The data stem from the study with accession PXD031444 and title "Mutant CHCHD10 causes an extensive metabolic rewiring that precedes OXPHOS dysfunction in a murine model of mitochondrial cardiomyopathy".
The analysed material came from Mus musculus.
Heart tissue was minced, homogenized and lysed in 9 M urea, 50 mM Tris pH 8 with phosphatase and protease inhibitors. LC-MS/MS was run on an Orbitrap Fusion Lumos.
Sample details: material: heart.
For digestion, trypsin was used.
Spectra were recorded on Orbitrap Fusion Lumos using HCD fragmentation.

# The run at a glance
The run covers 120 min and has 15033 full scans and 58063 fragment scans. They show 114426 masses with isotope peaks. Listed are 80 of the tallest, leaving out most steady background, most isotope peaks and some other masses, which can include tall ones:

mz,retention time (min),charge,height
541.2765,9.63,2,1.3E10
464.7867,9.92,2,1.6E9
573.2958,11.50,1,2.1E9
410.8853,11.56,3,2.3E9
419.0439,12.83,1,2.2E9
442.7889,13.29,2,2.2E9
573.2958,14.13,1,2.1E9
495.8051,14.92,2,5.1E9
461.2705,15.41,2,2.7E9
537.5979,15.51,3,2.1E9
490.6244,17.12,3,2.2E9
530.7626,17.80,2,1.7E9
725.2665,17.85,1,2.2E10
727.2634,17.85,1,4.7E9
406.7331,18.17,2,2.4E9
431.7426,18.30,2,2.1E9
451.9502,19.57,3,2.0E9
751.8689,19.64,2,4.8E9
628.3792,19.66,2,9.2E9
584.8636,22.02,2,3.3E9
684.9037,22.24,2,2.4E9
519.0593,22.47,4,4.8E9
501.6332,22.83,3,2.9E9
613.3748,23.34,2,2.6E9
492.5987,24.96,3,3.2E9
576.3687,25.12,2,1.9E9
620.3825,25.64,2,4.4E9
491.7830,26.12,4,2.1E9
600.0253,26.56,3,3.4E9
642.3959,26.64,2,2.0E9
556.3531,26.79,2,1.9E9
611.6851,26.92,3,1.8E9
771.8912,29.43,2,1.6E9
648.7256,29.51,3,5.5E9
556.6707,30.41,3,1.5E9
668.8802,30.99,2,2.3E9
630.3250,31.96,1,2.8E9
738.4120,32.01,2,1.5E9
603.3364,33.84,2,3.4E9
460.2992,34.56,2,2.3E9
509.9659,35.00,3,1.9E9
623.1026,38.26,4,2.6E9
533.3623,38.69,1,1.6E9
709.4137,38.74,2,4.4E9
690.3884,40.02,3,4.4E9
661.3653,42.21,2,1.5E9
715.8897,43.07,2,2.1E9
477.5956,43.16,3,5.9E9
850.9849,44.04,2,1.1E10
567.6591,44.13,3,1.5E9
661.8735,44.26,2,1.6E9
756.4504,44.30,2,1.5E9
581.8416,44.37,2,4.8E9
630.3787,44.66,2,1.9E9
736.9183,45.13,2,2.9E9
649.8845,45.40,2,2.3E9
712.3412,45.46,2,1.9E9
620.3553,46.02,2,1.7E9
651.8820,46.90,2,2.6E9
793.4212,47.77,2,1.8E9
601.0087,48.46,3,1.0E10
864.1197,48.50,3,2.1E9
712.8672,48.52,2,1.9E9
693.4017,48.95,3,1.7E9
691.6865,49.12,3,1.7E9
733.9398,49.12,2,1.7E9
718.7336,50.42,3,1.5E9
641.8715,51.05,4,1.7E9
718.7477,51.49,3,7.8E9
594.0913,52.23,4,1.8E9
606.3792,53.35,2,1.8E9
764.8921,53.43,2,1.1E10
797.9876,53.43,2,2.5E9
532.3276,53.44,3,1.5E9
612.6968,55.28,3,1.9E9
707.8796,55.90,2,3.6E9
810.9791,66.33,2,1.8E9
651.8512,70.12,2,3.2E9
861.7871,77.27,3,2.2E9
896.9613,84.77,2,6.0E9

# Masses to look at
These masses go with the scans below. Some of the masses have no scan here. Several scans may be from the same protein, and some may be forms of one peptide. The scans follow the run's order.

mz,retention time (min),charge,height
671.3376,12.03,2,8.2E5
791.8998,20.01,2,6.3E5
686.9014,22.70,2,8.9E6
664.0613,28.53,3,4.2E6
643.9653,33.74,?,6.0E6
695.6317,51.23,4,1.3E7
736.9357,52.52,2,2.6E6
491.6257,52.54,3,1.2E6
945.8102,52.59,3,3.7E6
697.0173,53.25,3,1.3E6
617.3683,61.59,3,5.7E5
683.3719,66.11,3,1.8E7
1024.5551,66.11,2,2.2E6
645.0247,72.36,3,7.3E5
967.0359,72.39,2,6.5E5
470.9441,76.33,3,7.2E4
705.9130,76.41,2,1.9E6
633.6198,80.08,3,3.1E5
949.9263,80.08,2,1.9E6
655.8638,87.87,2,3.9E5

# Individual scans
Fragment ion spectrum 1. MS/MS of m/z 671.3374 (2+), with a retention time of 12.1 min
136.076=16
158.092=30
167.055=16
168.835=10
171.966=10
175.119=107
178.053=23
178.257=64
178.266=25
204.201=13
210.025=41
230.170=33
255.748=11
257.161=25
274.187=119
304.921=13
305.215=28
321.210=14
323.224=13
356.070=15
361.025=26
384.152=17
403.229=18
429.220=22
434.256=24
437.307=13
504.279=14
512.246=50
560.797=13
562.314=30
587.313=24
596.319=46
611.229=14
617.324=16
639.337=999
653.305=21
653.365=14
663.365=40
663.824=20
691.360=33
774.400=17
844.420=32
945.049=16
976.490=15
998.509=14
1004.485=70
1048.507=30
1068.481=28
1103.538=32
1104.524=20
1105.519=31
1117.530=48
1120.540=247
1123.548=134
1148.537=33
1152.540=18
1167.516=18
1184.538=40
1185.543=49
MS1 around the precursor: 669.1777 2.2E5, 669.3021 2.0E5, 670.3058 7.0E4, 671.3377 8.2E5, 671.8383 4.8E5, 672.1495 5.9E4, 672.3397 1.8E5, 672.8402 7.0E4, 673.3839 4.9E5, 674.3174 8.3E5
Peak labels:
175.119  y1 +R
274.187  y2 +V
403.229  y3 +E
504.279  y4 +T
434.256  b1 +[+304.2071]-E
562.314  b2 +Q
691.360  b3 +E
1068.481  b6 +M[+15.9949]TE
158.092  y1-NH3
257.161  y2-NH3
587.313  y5-CH4SO
844.420  y7-CH4SO
1004.485  b6-CH4SO
663.365  a3
639.337  p-CH4SO++
305.215  cleaved tag
Sequence: [+304.2071]-EQEM[+15.9949]TEVR
Probability correct: 0.99
Protein: Lamin-B2 (Lmnb2, P21619)

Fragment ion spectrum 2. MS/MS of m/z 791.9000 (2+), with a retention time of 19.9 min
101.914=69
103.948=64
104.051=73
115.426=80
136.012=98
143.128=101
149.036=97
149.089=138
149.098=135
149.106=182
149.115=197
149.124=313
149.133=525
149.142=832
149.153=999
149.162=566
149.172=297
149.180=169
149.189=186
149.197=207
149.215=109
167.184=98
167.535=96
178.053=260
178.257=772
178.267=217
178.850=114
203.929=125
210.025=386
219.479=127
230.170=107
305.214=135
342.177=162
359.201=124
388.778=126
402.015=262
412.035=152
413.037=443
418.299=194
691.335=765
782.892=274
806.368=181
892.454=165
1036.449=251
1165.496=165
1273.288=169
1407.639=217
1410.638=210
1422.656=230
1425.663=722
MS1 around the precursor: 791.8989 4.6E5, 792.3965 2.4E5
Peak labels:
359.201  y3 +PSR
691.335  y7
806.368  y8 +D
1036.449  y10 +TE
1165.496  y11 +E
418.299  b1 +[+304.2071]-L
892.454  b5
342.177  y3-NH3
782.892  p-H2O++
305.214  cleaved tag
Sequence: [+304.2071]-LETEDTSGSPSR
Probability correct: 0.90
Protein: Lamin-B2 (Lmnb2, P21619)

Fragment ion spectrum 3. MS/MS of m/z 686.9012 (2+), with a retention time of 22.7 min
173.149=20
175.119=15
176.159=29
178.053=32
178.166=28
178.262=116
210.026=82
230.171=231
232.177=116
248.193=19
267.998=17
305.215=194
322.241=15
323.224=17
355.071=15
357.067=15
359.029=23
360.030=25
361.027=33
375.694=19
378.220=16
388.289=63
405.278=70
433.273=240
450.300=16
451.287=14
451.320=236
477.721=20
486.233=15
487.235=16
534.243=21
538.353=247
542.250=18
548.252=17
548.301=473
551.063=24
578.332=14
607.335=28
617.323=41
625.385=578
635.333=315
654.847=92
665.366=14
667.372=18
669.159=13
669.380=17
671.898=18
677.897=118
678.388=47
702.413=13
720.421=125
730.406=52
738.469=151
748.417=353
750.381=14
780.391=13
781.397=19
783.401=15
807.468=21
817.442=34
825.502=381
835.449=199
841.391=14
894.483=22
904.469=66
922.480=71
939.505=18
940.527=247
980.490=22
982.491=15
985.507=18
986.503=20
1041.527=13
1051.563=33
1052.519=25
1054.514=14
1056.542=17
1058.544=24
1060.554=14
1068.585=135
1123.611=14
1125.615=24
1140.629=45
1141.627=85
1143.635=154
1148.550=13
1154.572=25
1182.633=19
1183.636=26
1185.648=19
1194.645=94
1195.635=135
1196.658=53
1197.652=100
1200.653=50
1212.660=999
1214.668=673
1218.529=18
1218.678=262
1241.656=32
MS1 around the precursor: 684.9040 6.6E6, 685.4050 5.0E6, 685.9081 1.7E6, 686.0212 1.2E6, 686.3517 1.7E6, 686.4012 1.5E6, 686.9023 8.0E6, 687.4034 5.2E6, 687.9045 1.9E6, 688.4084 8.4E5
Peak labels:
451.320  y1 +K[+304.2071]
538.353  y2 +S
625.385  y3 +S
738.469  y4 +I
825.502  y5 +S
940.527  y6 +D
433.273  b1 +[+304.2071]-Q
548.301  b2 +D
635.333  b3 +S
748.417  b4 +I
835.449  b5 +S
922.480  b6 +S
617.323  b3-H2O
730.406  b4-H2O
817.442  b5-H2O
904.469  b6-H2O
405.278  a1
607.335  a3
720.421  a4
894.483  a6
677.897  p-H2O++
678.388  p-NH3++
305.215  cleaved tag
Sequence: [+304.2071]-QDSISSK[+304.2071]
Probability correct: 0.95
Protein: Afamin (Afm, O89020) (or a close relative)

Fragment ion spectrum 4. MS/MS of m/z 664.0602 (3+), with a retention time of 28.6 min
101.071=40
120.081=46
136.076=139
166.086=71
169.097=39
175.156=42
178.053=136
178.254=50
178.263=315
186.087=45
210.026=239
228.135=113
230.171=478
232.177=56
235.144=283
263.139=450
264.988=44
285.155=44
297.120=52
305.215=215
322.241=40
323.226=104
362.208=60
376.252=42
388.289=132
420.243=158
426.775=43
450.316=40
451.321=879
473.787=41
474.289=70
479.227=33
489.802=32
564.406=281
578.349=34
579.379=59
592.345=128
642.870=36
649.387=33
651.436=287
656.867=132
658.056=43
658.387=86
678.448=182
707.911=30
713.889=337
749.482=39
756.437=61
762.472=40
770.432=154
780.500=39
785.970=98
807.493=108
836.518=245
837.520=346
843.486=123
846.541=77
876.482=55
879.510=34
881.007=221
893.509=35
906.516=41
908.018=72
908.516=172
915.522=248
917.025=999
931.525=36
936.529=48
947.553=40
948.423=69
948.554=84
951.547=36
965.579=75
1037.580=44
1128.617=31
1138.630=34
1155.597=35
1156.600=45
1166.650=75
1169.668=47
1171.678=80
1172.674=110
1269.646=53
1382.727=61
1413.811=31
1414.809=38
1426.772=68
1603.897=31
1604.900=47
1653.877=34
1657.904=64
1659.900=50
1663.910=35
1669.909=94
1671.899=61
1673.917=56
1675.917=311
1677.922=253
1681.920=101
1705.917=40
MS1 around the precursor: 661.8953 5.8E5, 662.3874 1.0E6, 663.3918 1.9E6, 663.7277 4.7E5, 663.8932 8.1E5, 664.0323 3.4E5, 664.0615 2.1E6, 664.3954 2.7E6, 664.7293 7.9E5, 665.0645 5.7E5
Peak labels:
451.321  y1 +K[+304.2071]
564.406  y2 +I
678.448  y3 +N
807.493  y4 +E
936.529  y5 +E
1037.580  y6 +T
1138.630  y7 +T
785.970  y8++ +K[+304.2071]
420.243  b1 +[+304.2071]-D
426.775  b2++ +K[+304.2071]
592.345  b5++ +TTE
656.867  b6++ +E
1426.772  b7 +N
713.889  b7++
770.432  b8++ +I
1166.650  b5-NH3
658.056  p-H2O+++
658.387  p-NH3+++
305.215  cleaved tag
Sequence: [+304.2071]-DK[+304.2071]TTEENIK[+304.2071]
Probability correct: 0.99
Protein: Hsc70-interacting protein (St13, Q99L47)

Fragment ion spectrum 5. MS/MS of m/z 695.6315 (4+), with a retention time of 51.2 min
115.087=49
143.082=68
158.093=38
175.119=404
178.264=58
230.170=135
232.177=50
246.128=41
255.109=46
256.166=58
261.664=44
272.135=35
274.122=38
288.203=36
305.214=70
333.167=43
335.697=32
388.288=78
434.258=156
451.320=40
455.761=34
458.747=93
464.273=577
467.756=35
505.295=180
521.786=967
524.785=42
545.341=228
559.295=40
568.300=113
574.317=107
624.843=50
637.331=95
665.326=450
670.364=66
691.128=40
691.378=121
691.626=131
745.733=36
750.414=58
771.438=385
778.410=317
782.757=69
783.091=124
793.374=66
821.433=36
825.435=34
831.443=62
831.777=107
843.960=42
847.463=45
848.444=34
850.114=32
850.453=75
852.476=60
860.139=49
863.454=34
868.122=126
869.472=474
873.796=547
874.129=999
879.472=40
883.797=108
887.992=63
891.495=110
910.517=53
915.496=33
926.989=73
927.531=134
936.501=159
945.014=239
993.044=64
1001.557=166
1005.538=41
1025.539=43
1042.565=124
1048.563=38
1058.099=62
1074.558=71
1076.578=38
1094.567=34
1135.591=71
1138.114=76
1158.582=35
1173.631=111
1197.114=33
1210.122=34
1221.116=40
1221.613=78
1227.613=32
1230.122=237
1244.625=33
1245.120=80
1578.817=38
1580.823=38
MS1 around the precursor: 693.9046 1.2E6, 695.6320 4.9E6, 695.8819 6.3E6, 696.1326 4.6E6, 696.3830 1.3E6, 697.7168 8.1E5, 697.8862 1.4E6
Peak labels:
175.119  y1 +R
288.203  y2 +L
545.341  y5 +GLS
771.438  y7 +PE
927.531  y8 +R
464.273  y8++
1042.565  y9 +D
521.786  y9++
852.476  y12++ +NK[+304.2071]D
887.992  y13++ +A
945.014  y14++ +N
1001.557  y15++ +I
1058.099  y16++ +I
1138.114  y17++ +C[+57.0215]
1173.631  y18++ +A
782.757  y18+++
434.258  b1 +[+304.2071]-E
505.295  b2 +A
665.326  b3 +C[+57.0215]
778.410  b4 +I
891.495  b5 +I
1005.538  b6 +N
1076.578  b7 +A
869.472  b10++ +NK[+304.2071]D
926.989  b11++ +D
670.364  b12+++ +R
745.733  b14+++ +PE
831.443  b17+++ +GLS
158.093  y1-NH3
910.517  y8-NH3
455.761  y8-NH3++
1025.539  y9-NH3
843.960  y12-NH3++
879.472  y13-NH3++
936.501  y14-NH3++
993.044  y15-NH3++
637.331  a3
750.414  a4
691.128  p-H2O++++
691.378  p-NH3++++
246.128  C[+57.0215]I-CO internal
272.135  DR internal
274.122  C[+57.0215]I internal
305.214  cleaved tag
691.626  p-NH3++++ isotope
783.091  y18+++ isotope
831.777  b17+++ isotope
Sequence: [+304.2071]-EAC[+57.0215]IINANK[+304.2071]DDRPEGLSLR
Probability correct: 0.99
Protein: Afamin (Afm, O89020)

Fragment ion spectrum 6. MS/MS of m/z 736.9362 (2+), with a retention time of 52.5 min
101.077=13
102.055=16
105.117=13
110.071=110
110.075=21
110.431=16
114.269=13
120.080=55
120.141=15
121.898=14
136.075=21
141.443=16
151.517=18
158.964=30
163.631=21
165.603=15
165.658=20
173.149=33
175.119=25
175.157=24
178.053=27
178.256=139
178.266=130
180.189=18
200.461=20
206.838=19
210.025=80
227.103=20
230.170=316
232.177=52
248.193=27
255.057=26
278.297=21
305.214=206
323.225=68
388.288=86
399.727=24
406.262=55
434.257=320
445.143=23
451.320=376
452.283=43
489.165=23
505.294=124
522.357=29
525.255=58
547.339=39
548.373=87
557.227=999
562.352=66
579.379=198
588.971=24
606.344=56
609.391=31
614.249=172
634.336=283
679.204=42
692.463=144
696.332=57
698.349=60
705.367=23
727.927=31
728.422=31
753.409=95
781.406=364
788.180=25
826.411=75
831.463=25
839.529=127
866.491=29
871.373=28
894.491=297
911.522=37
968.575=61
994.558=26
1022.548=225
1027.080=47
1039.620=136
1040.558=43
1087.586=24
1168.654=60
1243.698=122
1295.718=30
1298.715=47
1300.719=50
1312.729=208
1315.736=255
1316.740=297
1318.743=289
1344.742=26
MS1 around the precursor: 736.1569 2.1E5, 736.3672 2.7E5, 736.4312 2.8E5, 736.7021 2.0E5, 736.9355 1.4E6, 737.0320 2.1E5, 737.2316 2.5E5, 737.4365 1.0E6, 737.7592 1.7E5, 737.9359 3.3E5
Peak labels:
451.320  y1 +K[+304.2071]
579.379  y2 +Q
692.463  y3 +L
839.529  y4 +F
968.575  y5 +E
1039.620  y6 +A
434.257  b1 +[+304.2071]-E
505.294  b2 +A
634.336  b3 +E
781.406  b4 +F
894.491  b5 +L
1022.548  b6 +Q
562.352  y2-NH3
406.262  a1
606.344  a3
753.409  a4
866.491  a5
994.558  a6
727.927  p-H2O++
728.422  p-NH3++
102.055  imm(E)
120.080  imm(F)
305.214  cleaved tag
Sequence: [+304.2071]-EAEFLQK[+304.2071]
Probability correct: 0.99
Protein: Phosphatidylinositol 4-phosphate 5-kinase type-1 alpha (Pip5k1a, P70182) (or a close relative)

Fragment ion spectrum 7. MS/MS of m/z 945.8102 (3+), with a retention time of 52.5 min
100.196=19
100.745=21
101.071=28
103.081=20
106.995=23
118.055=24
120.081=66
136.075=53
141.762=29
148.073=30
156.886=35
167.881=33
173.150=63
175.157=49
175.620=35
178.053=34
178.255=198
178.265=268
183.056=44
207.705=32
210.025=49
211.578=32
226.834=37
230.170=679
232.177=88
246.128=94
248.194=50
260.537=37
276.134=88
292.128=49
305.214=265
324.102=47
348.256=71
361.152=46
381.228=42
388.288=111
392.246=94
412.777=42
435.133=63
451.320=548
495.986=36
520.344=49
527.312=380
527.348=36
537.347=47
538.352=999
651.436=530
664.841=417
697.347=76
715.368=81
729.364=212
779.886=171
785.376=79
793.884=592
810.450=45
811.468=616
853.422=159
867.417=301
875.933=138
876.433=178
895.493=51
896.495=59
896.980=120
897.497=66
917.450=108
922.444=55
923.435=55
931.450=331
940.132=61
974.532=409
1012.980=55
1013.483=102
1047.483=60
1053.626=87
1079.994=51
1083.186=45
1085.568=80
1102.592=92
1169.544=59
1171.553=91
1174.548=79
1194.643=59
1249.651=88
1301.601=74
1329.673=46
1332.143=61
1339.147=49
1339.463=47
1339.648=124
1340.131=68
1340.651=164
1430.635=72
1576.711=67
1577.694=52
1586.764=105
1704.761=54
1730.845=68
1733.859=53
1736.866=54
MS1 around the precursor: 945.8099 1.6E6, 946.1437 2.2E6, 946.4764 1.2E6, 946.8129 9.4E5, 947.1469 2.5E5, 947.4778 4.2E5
Peak labels:
451.320  y1 +K[+304.2071]
538.352  y2 +S
651.436  y3 +L
811.468  y4 +C[+57.0215]
974.532  y5 +Y
1102.592  y6 +Q
1249.651  y7 +F
392.246  b1 +[+304.2071]-S
412.777  b2++ +K[+304.2071]
1053.626  b4 +ND
527.312  b4++
664.841  b6++ +C[+57.0215]D
729.364  b7++ +E
1586.764  b8 +E
793.884  b8++
867.417  b9++ +F
931.450  b10++ +Q
1012.980  b11++ +Y
520.344  y2-H2O
1085.568  y6-NH3
785.376  b8-NH3++
922.444  b10-H2O++
940.132  p-NH3+++
276.134  FQ internal
292.128  QY internal
324.102  YC[+57.0215] internal
361.152  C[+57.0215]LS internal
101.071  imm(Q)
120.081  imm(F)
136.075  imm(Y)
305.214  cleaved tag
1013.483  b11++ isotope
Sequence: [+304.2071]-SK[+304.2071]NDC[+57.0215]DEEFQYC[+57.0215]LSK[+304.2071]
Probability correct: 0.99
Protein: Group XIIA secretory phospholipase A2 (Pla2g12a, Q9EPR2)

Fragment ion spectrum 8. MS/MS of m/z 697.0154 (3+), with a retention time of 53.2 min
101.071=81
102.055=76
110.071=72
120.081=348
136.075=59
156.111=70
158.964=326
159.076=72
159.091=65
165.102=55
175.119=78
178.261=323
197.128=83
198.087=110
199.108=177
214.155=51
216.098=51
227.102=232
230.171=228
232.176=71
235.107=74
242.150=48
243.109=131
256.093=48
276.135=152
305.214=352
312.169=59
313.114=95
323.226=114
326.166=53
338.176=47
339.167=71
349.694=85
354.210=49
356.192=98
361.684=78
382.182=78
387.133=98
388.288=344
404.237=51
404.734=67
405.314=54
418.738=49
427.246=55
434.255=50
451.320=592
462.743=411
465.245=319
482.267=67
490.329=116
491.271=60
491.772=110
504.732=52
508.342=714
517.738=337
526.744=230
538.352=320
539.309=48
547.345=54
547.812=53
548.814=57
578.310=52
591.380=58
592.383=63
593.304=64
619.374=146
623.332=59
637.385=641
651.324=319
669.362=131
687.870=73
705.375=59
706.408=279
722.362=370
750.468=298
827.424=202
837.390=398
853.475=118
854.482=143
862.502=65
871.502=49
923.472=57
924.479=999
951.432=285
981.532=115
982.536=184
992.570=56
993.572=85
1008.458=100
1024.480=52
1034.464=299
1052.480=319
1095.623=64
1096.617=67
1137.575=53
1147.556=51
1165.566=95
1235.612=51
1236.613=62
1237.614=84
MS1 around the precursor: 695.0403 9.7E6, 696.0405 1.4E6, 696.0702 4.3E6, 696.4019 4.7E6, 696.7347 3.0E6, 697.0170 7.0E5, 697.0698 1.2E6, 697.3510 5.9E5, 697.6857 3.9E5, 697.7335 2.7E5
Peak labels:
451.320  y1 +K[+304.2071]
538.352  y2 +S
349.694  y3++ +C[+57.0215]
827.424  y4 +E
924.479  y5 +P
462.743  y5++
465.245  b1 +[+304.2071]-C[+57.0215]
651.324  b2 +W
722.362  b3 +A
837.390  b4 +D
951.432  b5 +N
1052.480  b6 +T
1165.566  b7 +L
1034.464  b6-H2O
1147.556  b7-H2O
623.332  a2
1024.480  a6
1137.575  a7
387.133  PEC[+57.0215] internal
102.055  imm(E)
159.091  imm(W)
305.214  cleaved tag
Sequence: [+304.2071]-C[+57.0215]WADNTLPEC[+57.0215]SK[+304.2071]
Probability correct: 0.99
Protein: Afamin (Afm, O89020)

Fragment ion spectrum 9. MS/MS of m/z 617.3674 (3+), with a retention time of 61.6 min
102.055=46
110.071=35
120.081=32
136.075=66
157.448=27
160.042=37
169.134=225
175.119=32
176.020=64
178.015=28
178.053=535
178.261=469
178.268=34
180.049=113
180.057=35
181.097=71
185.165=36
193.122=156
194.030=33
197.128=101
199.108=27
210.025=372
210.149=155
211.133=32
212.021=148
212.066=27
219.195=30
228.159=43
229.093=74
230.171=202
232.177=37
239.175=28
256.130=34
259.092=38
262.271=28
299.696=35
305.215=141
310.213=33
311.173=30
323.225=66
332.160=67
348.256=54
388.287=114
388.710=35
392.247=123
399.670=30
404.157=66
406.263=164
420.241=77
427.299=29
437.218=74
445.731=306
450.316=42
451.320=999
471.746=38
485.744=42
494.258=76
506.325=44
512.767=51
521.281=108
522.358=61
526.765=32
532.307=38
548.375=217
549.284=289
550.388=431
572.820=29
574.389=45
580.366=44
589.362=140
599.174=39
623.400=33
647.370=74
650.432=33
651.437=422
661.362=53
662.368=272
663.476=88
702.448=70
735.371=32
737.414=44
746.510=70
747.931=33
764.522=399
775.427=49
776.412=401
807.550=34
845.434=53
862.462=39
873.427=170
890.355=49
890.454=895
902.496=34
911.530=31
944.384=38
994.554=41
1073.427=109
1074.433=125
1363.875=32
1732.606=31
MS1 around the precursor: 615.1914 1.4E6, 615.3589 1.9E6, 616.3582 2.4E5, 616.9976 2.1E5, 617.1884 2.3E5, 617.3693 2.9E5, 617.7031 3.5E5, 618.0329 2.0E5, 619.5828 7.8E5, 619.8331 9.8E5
Peak labels:
451.320  y1 +K[+304.2071]
550.388  y2 +V
651.437  y3 +T
764.522  y4 +L
420.241  b1 +[+304.2071]-D
549.284  b2 +E
662.368  b3 +I
776.412  b4 +N
890.454  b5 +N
746.510  y4-H2O
873.427  b5-NH3
392.247  a1
862.462  a5
169.134  PV-CO internal
197.128  PV internal
229.093  NN internal
310.213  PVL internal
311.173  NPV internal
102.055  imm(E)
305.215  cleaved tag
Sequence: [+304.2071]-DEINNPVLTVK[+304.2071]
Probability correct: 0.99
Protein: Cytochrome c oxidase subunit 2 (Mtco2, P00405)

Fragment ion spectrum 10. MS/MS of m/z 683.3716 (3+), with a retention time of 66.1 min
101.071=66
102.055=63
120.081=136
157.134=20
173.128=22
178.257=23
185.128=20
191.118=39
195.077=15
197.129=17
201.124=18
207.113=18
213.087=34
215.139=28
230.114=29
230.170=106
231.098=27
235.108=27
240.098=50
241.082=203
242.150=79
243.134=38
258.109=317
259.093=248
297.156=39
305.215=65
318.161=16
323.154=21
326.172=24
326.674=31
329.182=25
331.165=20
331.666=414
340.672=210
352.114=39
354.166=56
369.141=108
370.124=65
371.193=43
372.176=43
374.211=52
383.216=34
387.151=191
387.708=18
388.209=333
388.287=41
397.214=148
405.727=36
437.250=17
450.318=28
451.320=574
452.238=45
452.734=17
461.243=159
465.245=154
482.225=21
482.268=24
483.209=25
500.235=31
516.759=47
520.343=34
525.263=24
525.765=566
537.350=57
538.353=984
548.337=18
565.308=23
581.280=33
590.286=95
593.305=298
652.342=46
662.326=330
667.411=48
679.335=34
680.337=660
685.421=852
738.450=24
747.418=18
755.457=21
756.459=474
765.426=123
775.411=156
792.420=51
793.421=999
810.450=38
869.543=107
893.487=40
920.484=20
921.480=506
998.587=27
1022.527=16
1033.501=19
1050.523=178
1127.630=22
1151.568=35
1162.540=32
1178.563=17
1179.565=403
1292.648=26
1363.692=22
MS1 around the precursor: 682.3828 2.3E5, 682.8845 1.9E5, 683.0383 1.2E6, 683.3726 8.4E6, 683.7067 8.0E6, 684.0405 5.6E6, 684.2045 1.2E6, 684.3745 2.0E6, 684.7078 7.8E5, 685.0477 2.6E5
Peak labels:
451.320  y1 +K[+304.2071]
538.353  y2 +S
685.421  y3 +F
756.459  y4 +A
869.543  y5 +L
998.587  y6 +E
1127.630  y7 +E
465.245  b1 +[+304.2071]-C[+57.0215]
593.305  b2 +Q
680.337  b3 +S
793.421  b4 +L
921.480  b5 +Q
1050.523  b6 +E
1179.565  b7 +E
1292.648  b8 +L
1363.692  b9 +A
520.343  y2-H2O
667.411  y3-H2O
738.450  y4-H2O
662.326  b3-H2O
775.411  b4-H2O
1033.501  b6-NH3
1162.540  b7-NH3
437.250  a1
565.308  a2
652.342  a3
765.426  a4
893.487  a5
1022.527  a6
1151.568  a7
157.134  LA-CO internal
173.128  SL-CO internal
185.128  LA internal
201.124  SL internal
207.113  FS-CO internal
215.139  EL-CO internal
230.114  QE-CO internal
231.098  EE-CO internal
235.108  FS internal
240.098  QE-H2O internal
241.082  EE-H2O internal
242.150  LQ internal
243.134  EL internal
258.109  QE internal
259.093  EE internal
329.182  QSL internal
354.166  EEL-H2O internal
369.141  QEE-H2O internal
371.193  LQE internal
372.176  EEL internal
387.151  QEE internal
461.243  ELAF internal
500.235  LQEE internal
101.071  imm(Q)
102.055  imm(E)
120.081  imm(F)
305.215  cleaved tag
Sequence: [+304.2071]-C[+57.0215]QSLQEELAFSK[+304.2071]
Probability correct: 0.99
Protein: Lamin-B2 (Lmnb2, P21619)

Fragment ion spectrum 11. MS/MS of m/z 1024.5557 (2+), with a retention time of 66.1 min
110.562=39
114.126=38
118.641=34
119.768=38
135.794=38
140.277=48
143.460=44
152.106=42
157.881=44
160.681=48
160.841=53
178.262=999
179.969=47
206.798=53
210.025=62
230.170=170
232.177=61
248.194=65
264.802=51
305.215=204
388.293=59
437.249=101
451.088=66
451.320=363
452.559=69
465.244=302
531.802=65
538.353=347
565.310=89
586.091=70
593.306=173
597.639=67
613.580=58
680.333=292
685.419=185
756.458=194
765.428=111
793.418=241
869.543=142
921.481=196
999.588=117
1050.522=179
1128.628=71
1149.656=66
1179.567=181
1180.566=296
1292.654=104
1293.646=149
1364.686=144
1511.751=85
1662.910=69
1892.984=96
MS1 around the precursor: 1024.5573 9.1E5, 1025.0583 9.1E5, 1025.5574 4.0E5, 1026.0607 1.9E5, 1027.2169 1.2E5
The same neutral mass as scan 10, in a different charge state and at about the same time. The peaks in common include that scan's b6, b7, b8, y1, y2, y3, y4 and y5.
Peak labels:
451.320  y1 +K[+304.2071]
538.353  y2 +S
685.419  y3 +F
756.458  y4 +A
869.543  y5 +L
465.244  b1 +[+304.2071]-C[+57.0215]
593.306  b2 +Q
680.333  b3 +S
793.418  b4 +L
921.481  b5 +Q
1050.522  b6 +E
1179.567  b7 +E
1292.654  b8 +L
437.249  a1
565.310  a2
765.428  a4
305.215  cleaved tag
1293.646  b8 isotope
Sequence: [+304.2071]-C[+57.0215]QSLQEELAFSK[+304.2071]
Probability correct: 0.99
Protein: Lamin-B2 (Lmnb2, P21619)

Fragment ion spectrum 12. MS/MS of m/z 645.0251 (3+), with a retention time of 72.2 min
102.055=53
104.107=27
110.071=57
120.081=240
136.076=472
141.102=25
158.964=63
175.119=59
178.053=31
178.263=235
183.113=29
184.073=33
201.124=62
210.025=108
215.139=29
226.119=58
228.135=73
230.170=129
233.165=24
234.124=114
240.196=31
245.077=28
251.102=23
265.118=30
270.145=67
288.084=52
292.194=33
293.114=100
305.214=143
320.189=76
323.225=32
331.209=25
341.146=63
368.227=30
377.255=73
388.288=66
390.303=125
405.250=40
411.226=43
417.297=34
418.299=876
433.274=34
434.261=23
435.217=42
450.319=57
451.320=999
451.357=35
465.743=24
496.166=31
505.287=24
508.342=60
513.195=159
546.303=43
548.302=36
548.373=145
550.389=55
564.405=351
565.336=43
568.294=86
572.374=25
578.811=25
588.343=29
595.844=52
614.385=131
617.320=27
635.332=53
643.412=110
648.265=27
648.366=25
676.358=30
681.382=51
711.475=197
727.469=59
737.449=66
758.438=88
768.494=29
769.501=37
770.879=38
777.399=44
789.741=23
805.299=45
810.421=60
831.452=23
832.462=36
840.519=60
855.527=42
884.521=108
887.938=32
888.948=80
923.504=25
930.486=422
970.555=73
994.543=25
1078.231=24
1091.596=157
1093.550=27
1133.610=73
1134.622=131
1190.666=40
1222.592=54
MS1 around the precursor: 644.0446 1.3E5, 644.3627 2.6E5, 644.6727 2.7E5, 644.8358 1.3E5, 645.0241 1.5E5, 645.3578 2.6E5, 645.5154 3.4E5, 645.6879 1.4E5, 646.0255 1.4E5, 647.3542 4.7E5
Peak labels:
451.320  y1 +K[+304.2071]
564.405  y2 +L
711.475  y3 +F
840.519  y4 +E
418.299  b1 +[+304.2071]-I
643.412  b3 +PQ
758.438  b4 +D
930.486  b6 +GD
1093.550  b7 +Y
1222.592  b8 +E
390.303  a1
226.119  PQ internal
265.118  YE-CO internal
288.084  DGD internal
293.114  YE internal
341.146  PQD internal
513.195  PQDGD internal
102.055  imm(E)
120.081  imm(F)
136.076  imm(Y)
305.214  cleaved tag
Sequence: [+304.2071]-IPQDGDYEFLK[+304.2071]
Probability correct: 0.99
Protein: Serine/threonine-protein kinase 4 (Stk4, Q9JI11)

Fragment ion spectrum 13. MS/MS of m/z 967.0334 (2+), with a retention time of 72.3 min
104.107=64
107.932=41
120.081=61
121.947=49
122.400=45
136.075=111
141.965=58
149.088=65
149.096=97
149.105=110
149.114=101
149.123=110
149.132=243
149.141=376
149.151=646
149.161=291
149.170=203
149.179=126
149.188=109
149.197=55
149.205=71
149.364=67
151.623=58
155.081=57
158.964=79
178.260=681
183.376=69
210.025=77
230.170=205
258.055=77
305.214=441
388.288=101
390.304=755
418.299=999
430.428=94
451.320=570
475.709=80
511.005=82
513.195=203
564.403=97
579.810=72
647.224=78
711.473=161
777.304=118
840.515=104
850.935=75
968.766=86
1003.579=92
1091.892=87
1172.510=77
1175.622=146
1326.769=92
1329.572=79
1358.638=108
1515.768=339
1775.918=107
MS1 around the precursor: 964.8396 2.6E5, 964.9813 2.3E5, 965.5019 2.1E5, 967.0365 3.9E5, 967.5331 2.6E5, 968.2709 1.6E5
The same neutral mass as scan 12, in a different charge state and at about the same time. Recurring here: scan 12's b1, y1, y2, y3 and y4.
Peak labels:
451.320  y1 +K[+304.2071]
564.403  y2 +L
711.473  y3 +F
840.515  y4 +E
1003.579  y5 +Y
1175.622  y7 +GD
1515.768  y10 +PQD
418.299  b1 +[+304.2071]-I
390.304  a1
513.195  PQDGD internal
120.081  imm(F)
136.075  imm(Y)
305.214  cleaved tag
Sequence: [+304.2071]-IPQDGDYEFLK[+304.2071]
Probability correct: 0.99
Protein: Serine/threonine-protein kinase 4 (Stk4, Q9JI11)

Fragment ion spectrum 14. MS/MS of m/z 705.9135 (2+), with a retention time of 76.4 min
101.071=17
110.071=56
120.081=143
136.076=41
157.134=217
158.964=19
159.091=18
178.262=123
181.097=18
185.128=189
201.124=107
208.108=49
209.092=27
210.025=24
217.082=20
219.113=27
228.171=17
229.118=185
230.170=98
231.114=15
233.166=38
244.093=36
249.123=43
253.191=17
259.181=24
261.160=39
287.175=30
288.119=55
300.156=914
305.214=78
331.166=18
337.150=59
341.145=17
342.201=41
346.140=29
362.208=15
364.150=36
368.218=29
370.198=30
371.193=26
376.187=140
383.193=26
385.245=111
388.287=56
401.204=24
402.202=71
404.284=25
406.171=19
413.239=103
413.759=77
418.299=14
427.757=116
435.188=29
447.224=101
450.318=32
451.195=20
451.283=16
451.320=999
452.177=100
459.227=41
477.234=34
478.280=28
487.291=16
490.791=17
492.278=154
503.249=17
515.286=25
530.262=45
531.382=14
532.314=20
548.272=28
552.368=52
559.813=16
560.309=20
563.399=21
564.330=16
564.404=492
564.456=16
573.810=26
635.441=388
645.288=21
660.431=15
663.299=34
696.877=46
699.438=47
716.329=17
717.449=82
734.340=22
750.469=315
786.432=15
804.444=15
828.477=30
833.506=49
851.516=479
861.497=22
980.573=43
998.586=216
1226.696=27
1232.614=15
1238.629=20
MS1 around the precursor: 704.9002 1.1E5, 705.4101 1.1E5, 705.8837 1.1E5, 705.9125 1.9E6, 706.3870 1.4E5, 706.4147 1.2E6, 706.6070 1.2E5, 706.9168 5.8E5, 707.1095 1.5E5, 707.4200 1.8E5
Peak labels:
451.320  y1 +K[+304.2071]
564.404  y2 +I
635.441  y3 +A
750.469  y4 +D
851.516  y5 +T
998.586  y6 +F
1226.696  y8 +DL
185.128  b2 +AI
300.156  b3 +D
413.239  b4 +L
560.309  b5 +F
833.506  y5-H2O
980.573  y6-H2O
490.791  y6-H2O++
157.134  a2
385.245  a4
532.314  a5
201.124  ID-CO internal
217.082  TD internal
229.118  ID internal
231.114  FT-H2O internal
233.166  LF-CO internal
249.123  FT internal
261.160  LF internal
288.119  TDA internal
342.201  IDL internal
346.140  FTD-H2O internal
362.208  LFT internal
364.150  FTD internal
376.187  DLF internal
401.204  TDAI internal
435.188  FTDA internal
477.234  DLFT internal
120.081  imm(F)
305.214  cleaved tag
Sequence: AIDLFTDAIK[+304.2071]
Probability correct: 0.99
Protein: Hsc70-interacting protein (St13, Q99L47)

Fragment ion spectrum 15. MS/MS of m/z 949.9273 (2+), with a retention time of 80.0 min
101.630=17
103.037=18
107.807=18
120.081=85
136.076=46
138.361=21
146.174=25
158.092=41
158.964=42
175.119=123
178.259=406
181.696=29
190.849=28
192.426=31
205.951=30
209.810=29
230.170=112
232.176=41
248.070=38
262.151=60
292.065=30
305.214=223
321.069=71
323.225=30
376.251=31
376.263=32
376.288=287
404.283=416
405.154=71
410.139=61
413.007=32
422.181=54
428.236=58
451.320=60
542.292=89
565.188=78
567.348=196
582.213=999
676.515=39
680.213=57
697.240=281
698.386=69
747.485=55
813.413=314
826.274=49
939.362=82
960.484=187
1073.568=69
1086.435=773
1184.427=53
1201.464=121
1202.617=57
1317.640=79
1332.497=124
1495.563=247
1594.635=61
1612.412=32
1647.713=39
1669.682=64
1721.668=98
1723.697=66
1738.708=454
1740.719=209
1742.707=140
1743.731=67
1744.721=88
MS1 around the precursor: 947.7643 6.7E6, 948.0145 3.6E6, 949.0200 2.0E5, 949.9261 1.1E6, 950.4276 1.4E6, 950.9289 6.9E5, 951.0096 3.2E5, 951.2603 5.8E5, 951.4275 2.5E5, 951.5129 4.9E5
Peak labels:
175.119  y1 +R
262.151  y2 +S
422.181  y3 +C[+57.0215]
582.213  y4 +C[+57.0215]
697.240  y5 +D
826.274  y6 +E
939.362  y7 +L
1086.435  y8 +F
1201.464  y9 +D
1332.497  y10 +M
1495.563  y11 +Y
404.283  b1 +[+304.2071]-V
567.348  b2 +Y
698.386  b3 +M
813.413  b4 +D
960.484  b5 +F
1073.568  b6 +L
1202.617  b7 +E
1317.640  b8 +D
158.092  y1-NH3
405.154  y3-NH3
565.188  y4-NH3
680.213  y5-NH3
1184.427  y9-NH3
376.288  a1
248.070  C[+57.0215]S internal
321.069  C[+57.0215]C[+57.0215] internal
410.139  YMD internal
120.081  imm(F)
136.076  imm(Y)
305.214  cleaved tag
Sequence: [+304.2071]-VYMDFLEDC[+57.0215]C[+57.0215]SR
Probability correct: 0.99
Protein: Afamin (Afm, O89020)

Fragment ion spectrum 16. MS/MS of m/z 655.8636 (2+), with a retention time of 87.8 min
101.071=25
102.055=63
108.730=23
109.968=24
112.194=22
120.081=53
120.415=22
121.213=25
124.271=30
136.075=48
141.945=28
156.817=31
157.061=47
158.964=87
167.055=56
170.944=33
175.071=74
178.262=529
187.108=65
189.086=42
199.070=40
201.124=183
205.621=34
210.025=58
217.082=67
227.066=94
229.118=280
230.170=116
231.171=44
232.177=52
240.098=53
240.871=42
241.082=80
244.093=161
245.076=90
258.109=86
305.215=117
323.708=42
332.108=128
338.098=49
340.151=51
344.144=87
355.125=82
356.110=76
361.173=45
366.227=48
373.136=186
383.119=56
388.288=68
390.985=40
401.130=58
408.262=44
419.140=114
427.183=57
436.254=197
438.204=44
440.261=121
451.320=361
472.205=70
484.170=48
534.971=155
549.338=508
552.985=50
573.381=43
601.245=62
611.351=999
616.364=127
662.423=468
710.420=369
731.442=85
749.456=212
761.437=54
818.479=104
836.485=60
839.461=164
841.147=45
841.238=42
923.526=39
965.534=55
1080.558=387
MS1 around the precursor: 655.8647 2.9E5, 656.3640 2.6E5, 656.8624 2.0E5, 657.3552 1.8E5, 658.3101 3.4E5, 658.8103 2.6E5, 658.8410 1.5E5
Peak labels:
231.171  y2 +VL
436.254  b1 +[+304.2071]-M
549.338  b2 +L
662.423  b3 +I
749.456  b4 +S
836.485  b5 +S
965.534  b6 +E
1080.558  b7 +D
731.442  b4-H2O
818.479  b5-H2O
408.262  a1
332.108  SED internal
344.144  EDV internal
419.140  SSED internal
102.055  imm(E)
305.215  cleaved tag
Sequence: [+304.2071]-MLISSEDVL
Probability correct: 0.99
Protein: Cytochrome c oxidase subunit 2 (Mtco2, P00405)

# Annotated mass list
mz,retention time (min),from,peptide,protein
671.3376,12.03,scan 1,[+304.2071]-EQEM[+15.9949]TEVR,Lmnb2
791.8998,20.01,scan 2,[+304.2071]-LETEDTSGSPSR,Lmnb2
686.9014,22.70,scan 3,[+304.2071]-QDSISSK[+304.2071],Afm (or a close relative)
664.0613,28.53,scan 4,[+304.2071]-DK[+304.2071]TTEENIK[+304.2071],St13
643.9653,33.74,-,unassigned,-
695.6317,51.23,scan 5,[+304.2071]-EAC[+57.0215]IINANK[+304.2071]DDRPEGLSLR,Afm
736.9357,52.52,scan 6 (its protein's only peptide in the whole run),[+304.2071]-EAEFLQK[+304.2071],Pip5k1a (or a close relative) (rests on one peptide)
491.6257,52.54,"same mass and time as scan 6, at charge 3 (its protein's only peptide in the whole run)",[+304.2071]-EAEFLQK[+304.2071],Pip5k1a (or a close relative) (rests on one peptide)
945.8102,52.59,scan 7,[+304.2071]-SK[+304.2071]NDC[+57.0215]DEEFQYC[+57.0215]LSK[+304.2071],Pla2g12a
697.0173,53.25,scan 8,[+304.2071]-C[+57.0215]WADNTLPEC[+57.0215]SK[+304.2071],Afm
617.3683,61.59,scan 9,[+304.2071]-DEINNPVLTVK[+304.2071],Mtco2
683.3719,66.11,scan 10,[+304.2071]-C[+57.0215]QSLQEELAFSK[+304.2071],Lmnb2
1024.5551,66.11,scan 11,[+304.2071]-C[+57.0215]QSLQEELAFSK[+304.2071],Lmnb2
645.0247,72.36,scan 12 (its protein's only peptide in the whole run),[+304.2071]-IPQDGDYEFLK[+304.2071],Stk4 (rests on one peptide)
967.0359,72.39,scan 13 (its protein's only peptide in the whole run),[+304.2071]-IPQDGDYEFLK[+304.2071],Stk4 (rests on one peptide)
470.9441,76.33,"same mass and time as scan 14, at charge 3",AIDLFTDAIK[+304.2071],St13
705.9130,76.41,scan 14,AIDLFTDAIK[+304.2071],St13
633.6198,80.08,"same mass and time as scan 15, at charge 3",[+304.2071]-VYMDFLEDC[+57.0215]C[+57.0215]SR,Afm
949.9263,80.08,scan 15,[+304.2071]-VYMDFLEDC[+57.0215]C[+57.0215]SR,Afm
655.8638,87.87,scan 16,[+304.2071]-MLISSEDVL,Mtco2

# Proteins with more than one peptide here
- Scans 1, 2, 10 and 11: 3 peptides of Lamin-B2 (Lmnb2, P21619). These scans cover residues 190-201, 335-342 and 419-430 of its 596 residues.
- Scans 3, 5, 8 and 15: 4 peptides of Afamin (Afm, O89020). These scans cover residues 77-88, 292-298, 311-329 and 376-387 of its 608 residues. 1 of the peptides could also come from a close relative.
- Scans 4 and 14: 2 peptides of Hsc70-interacting protein (St13, Q99L47). These scans cover residues 61-69 and 132-141 of its 371 residues.
- Scans 9 and 16: 2 peptides of Cytochrome c oxidase subunit 2 (Mtco2, P00405). These scans cover residues 88-98 and 152-160 of its 227 residues.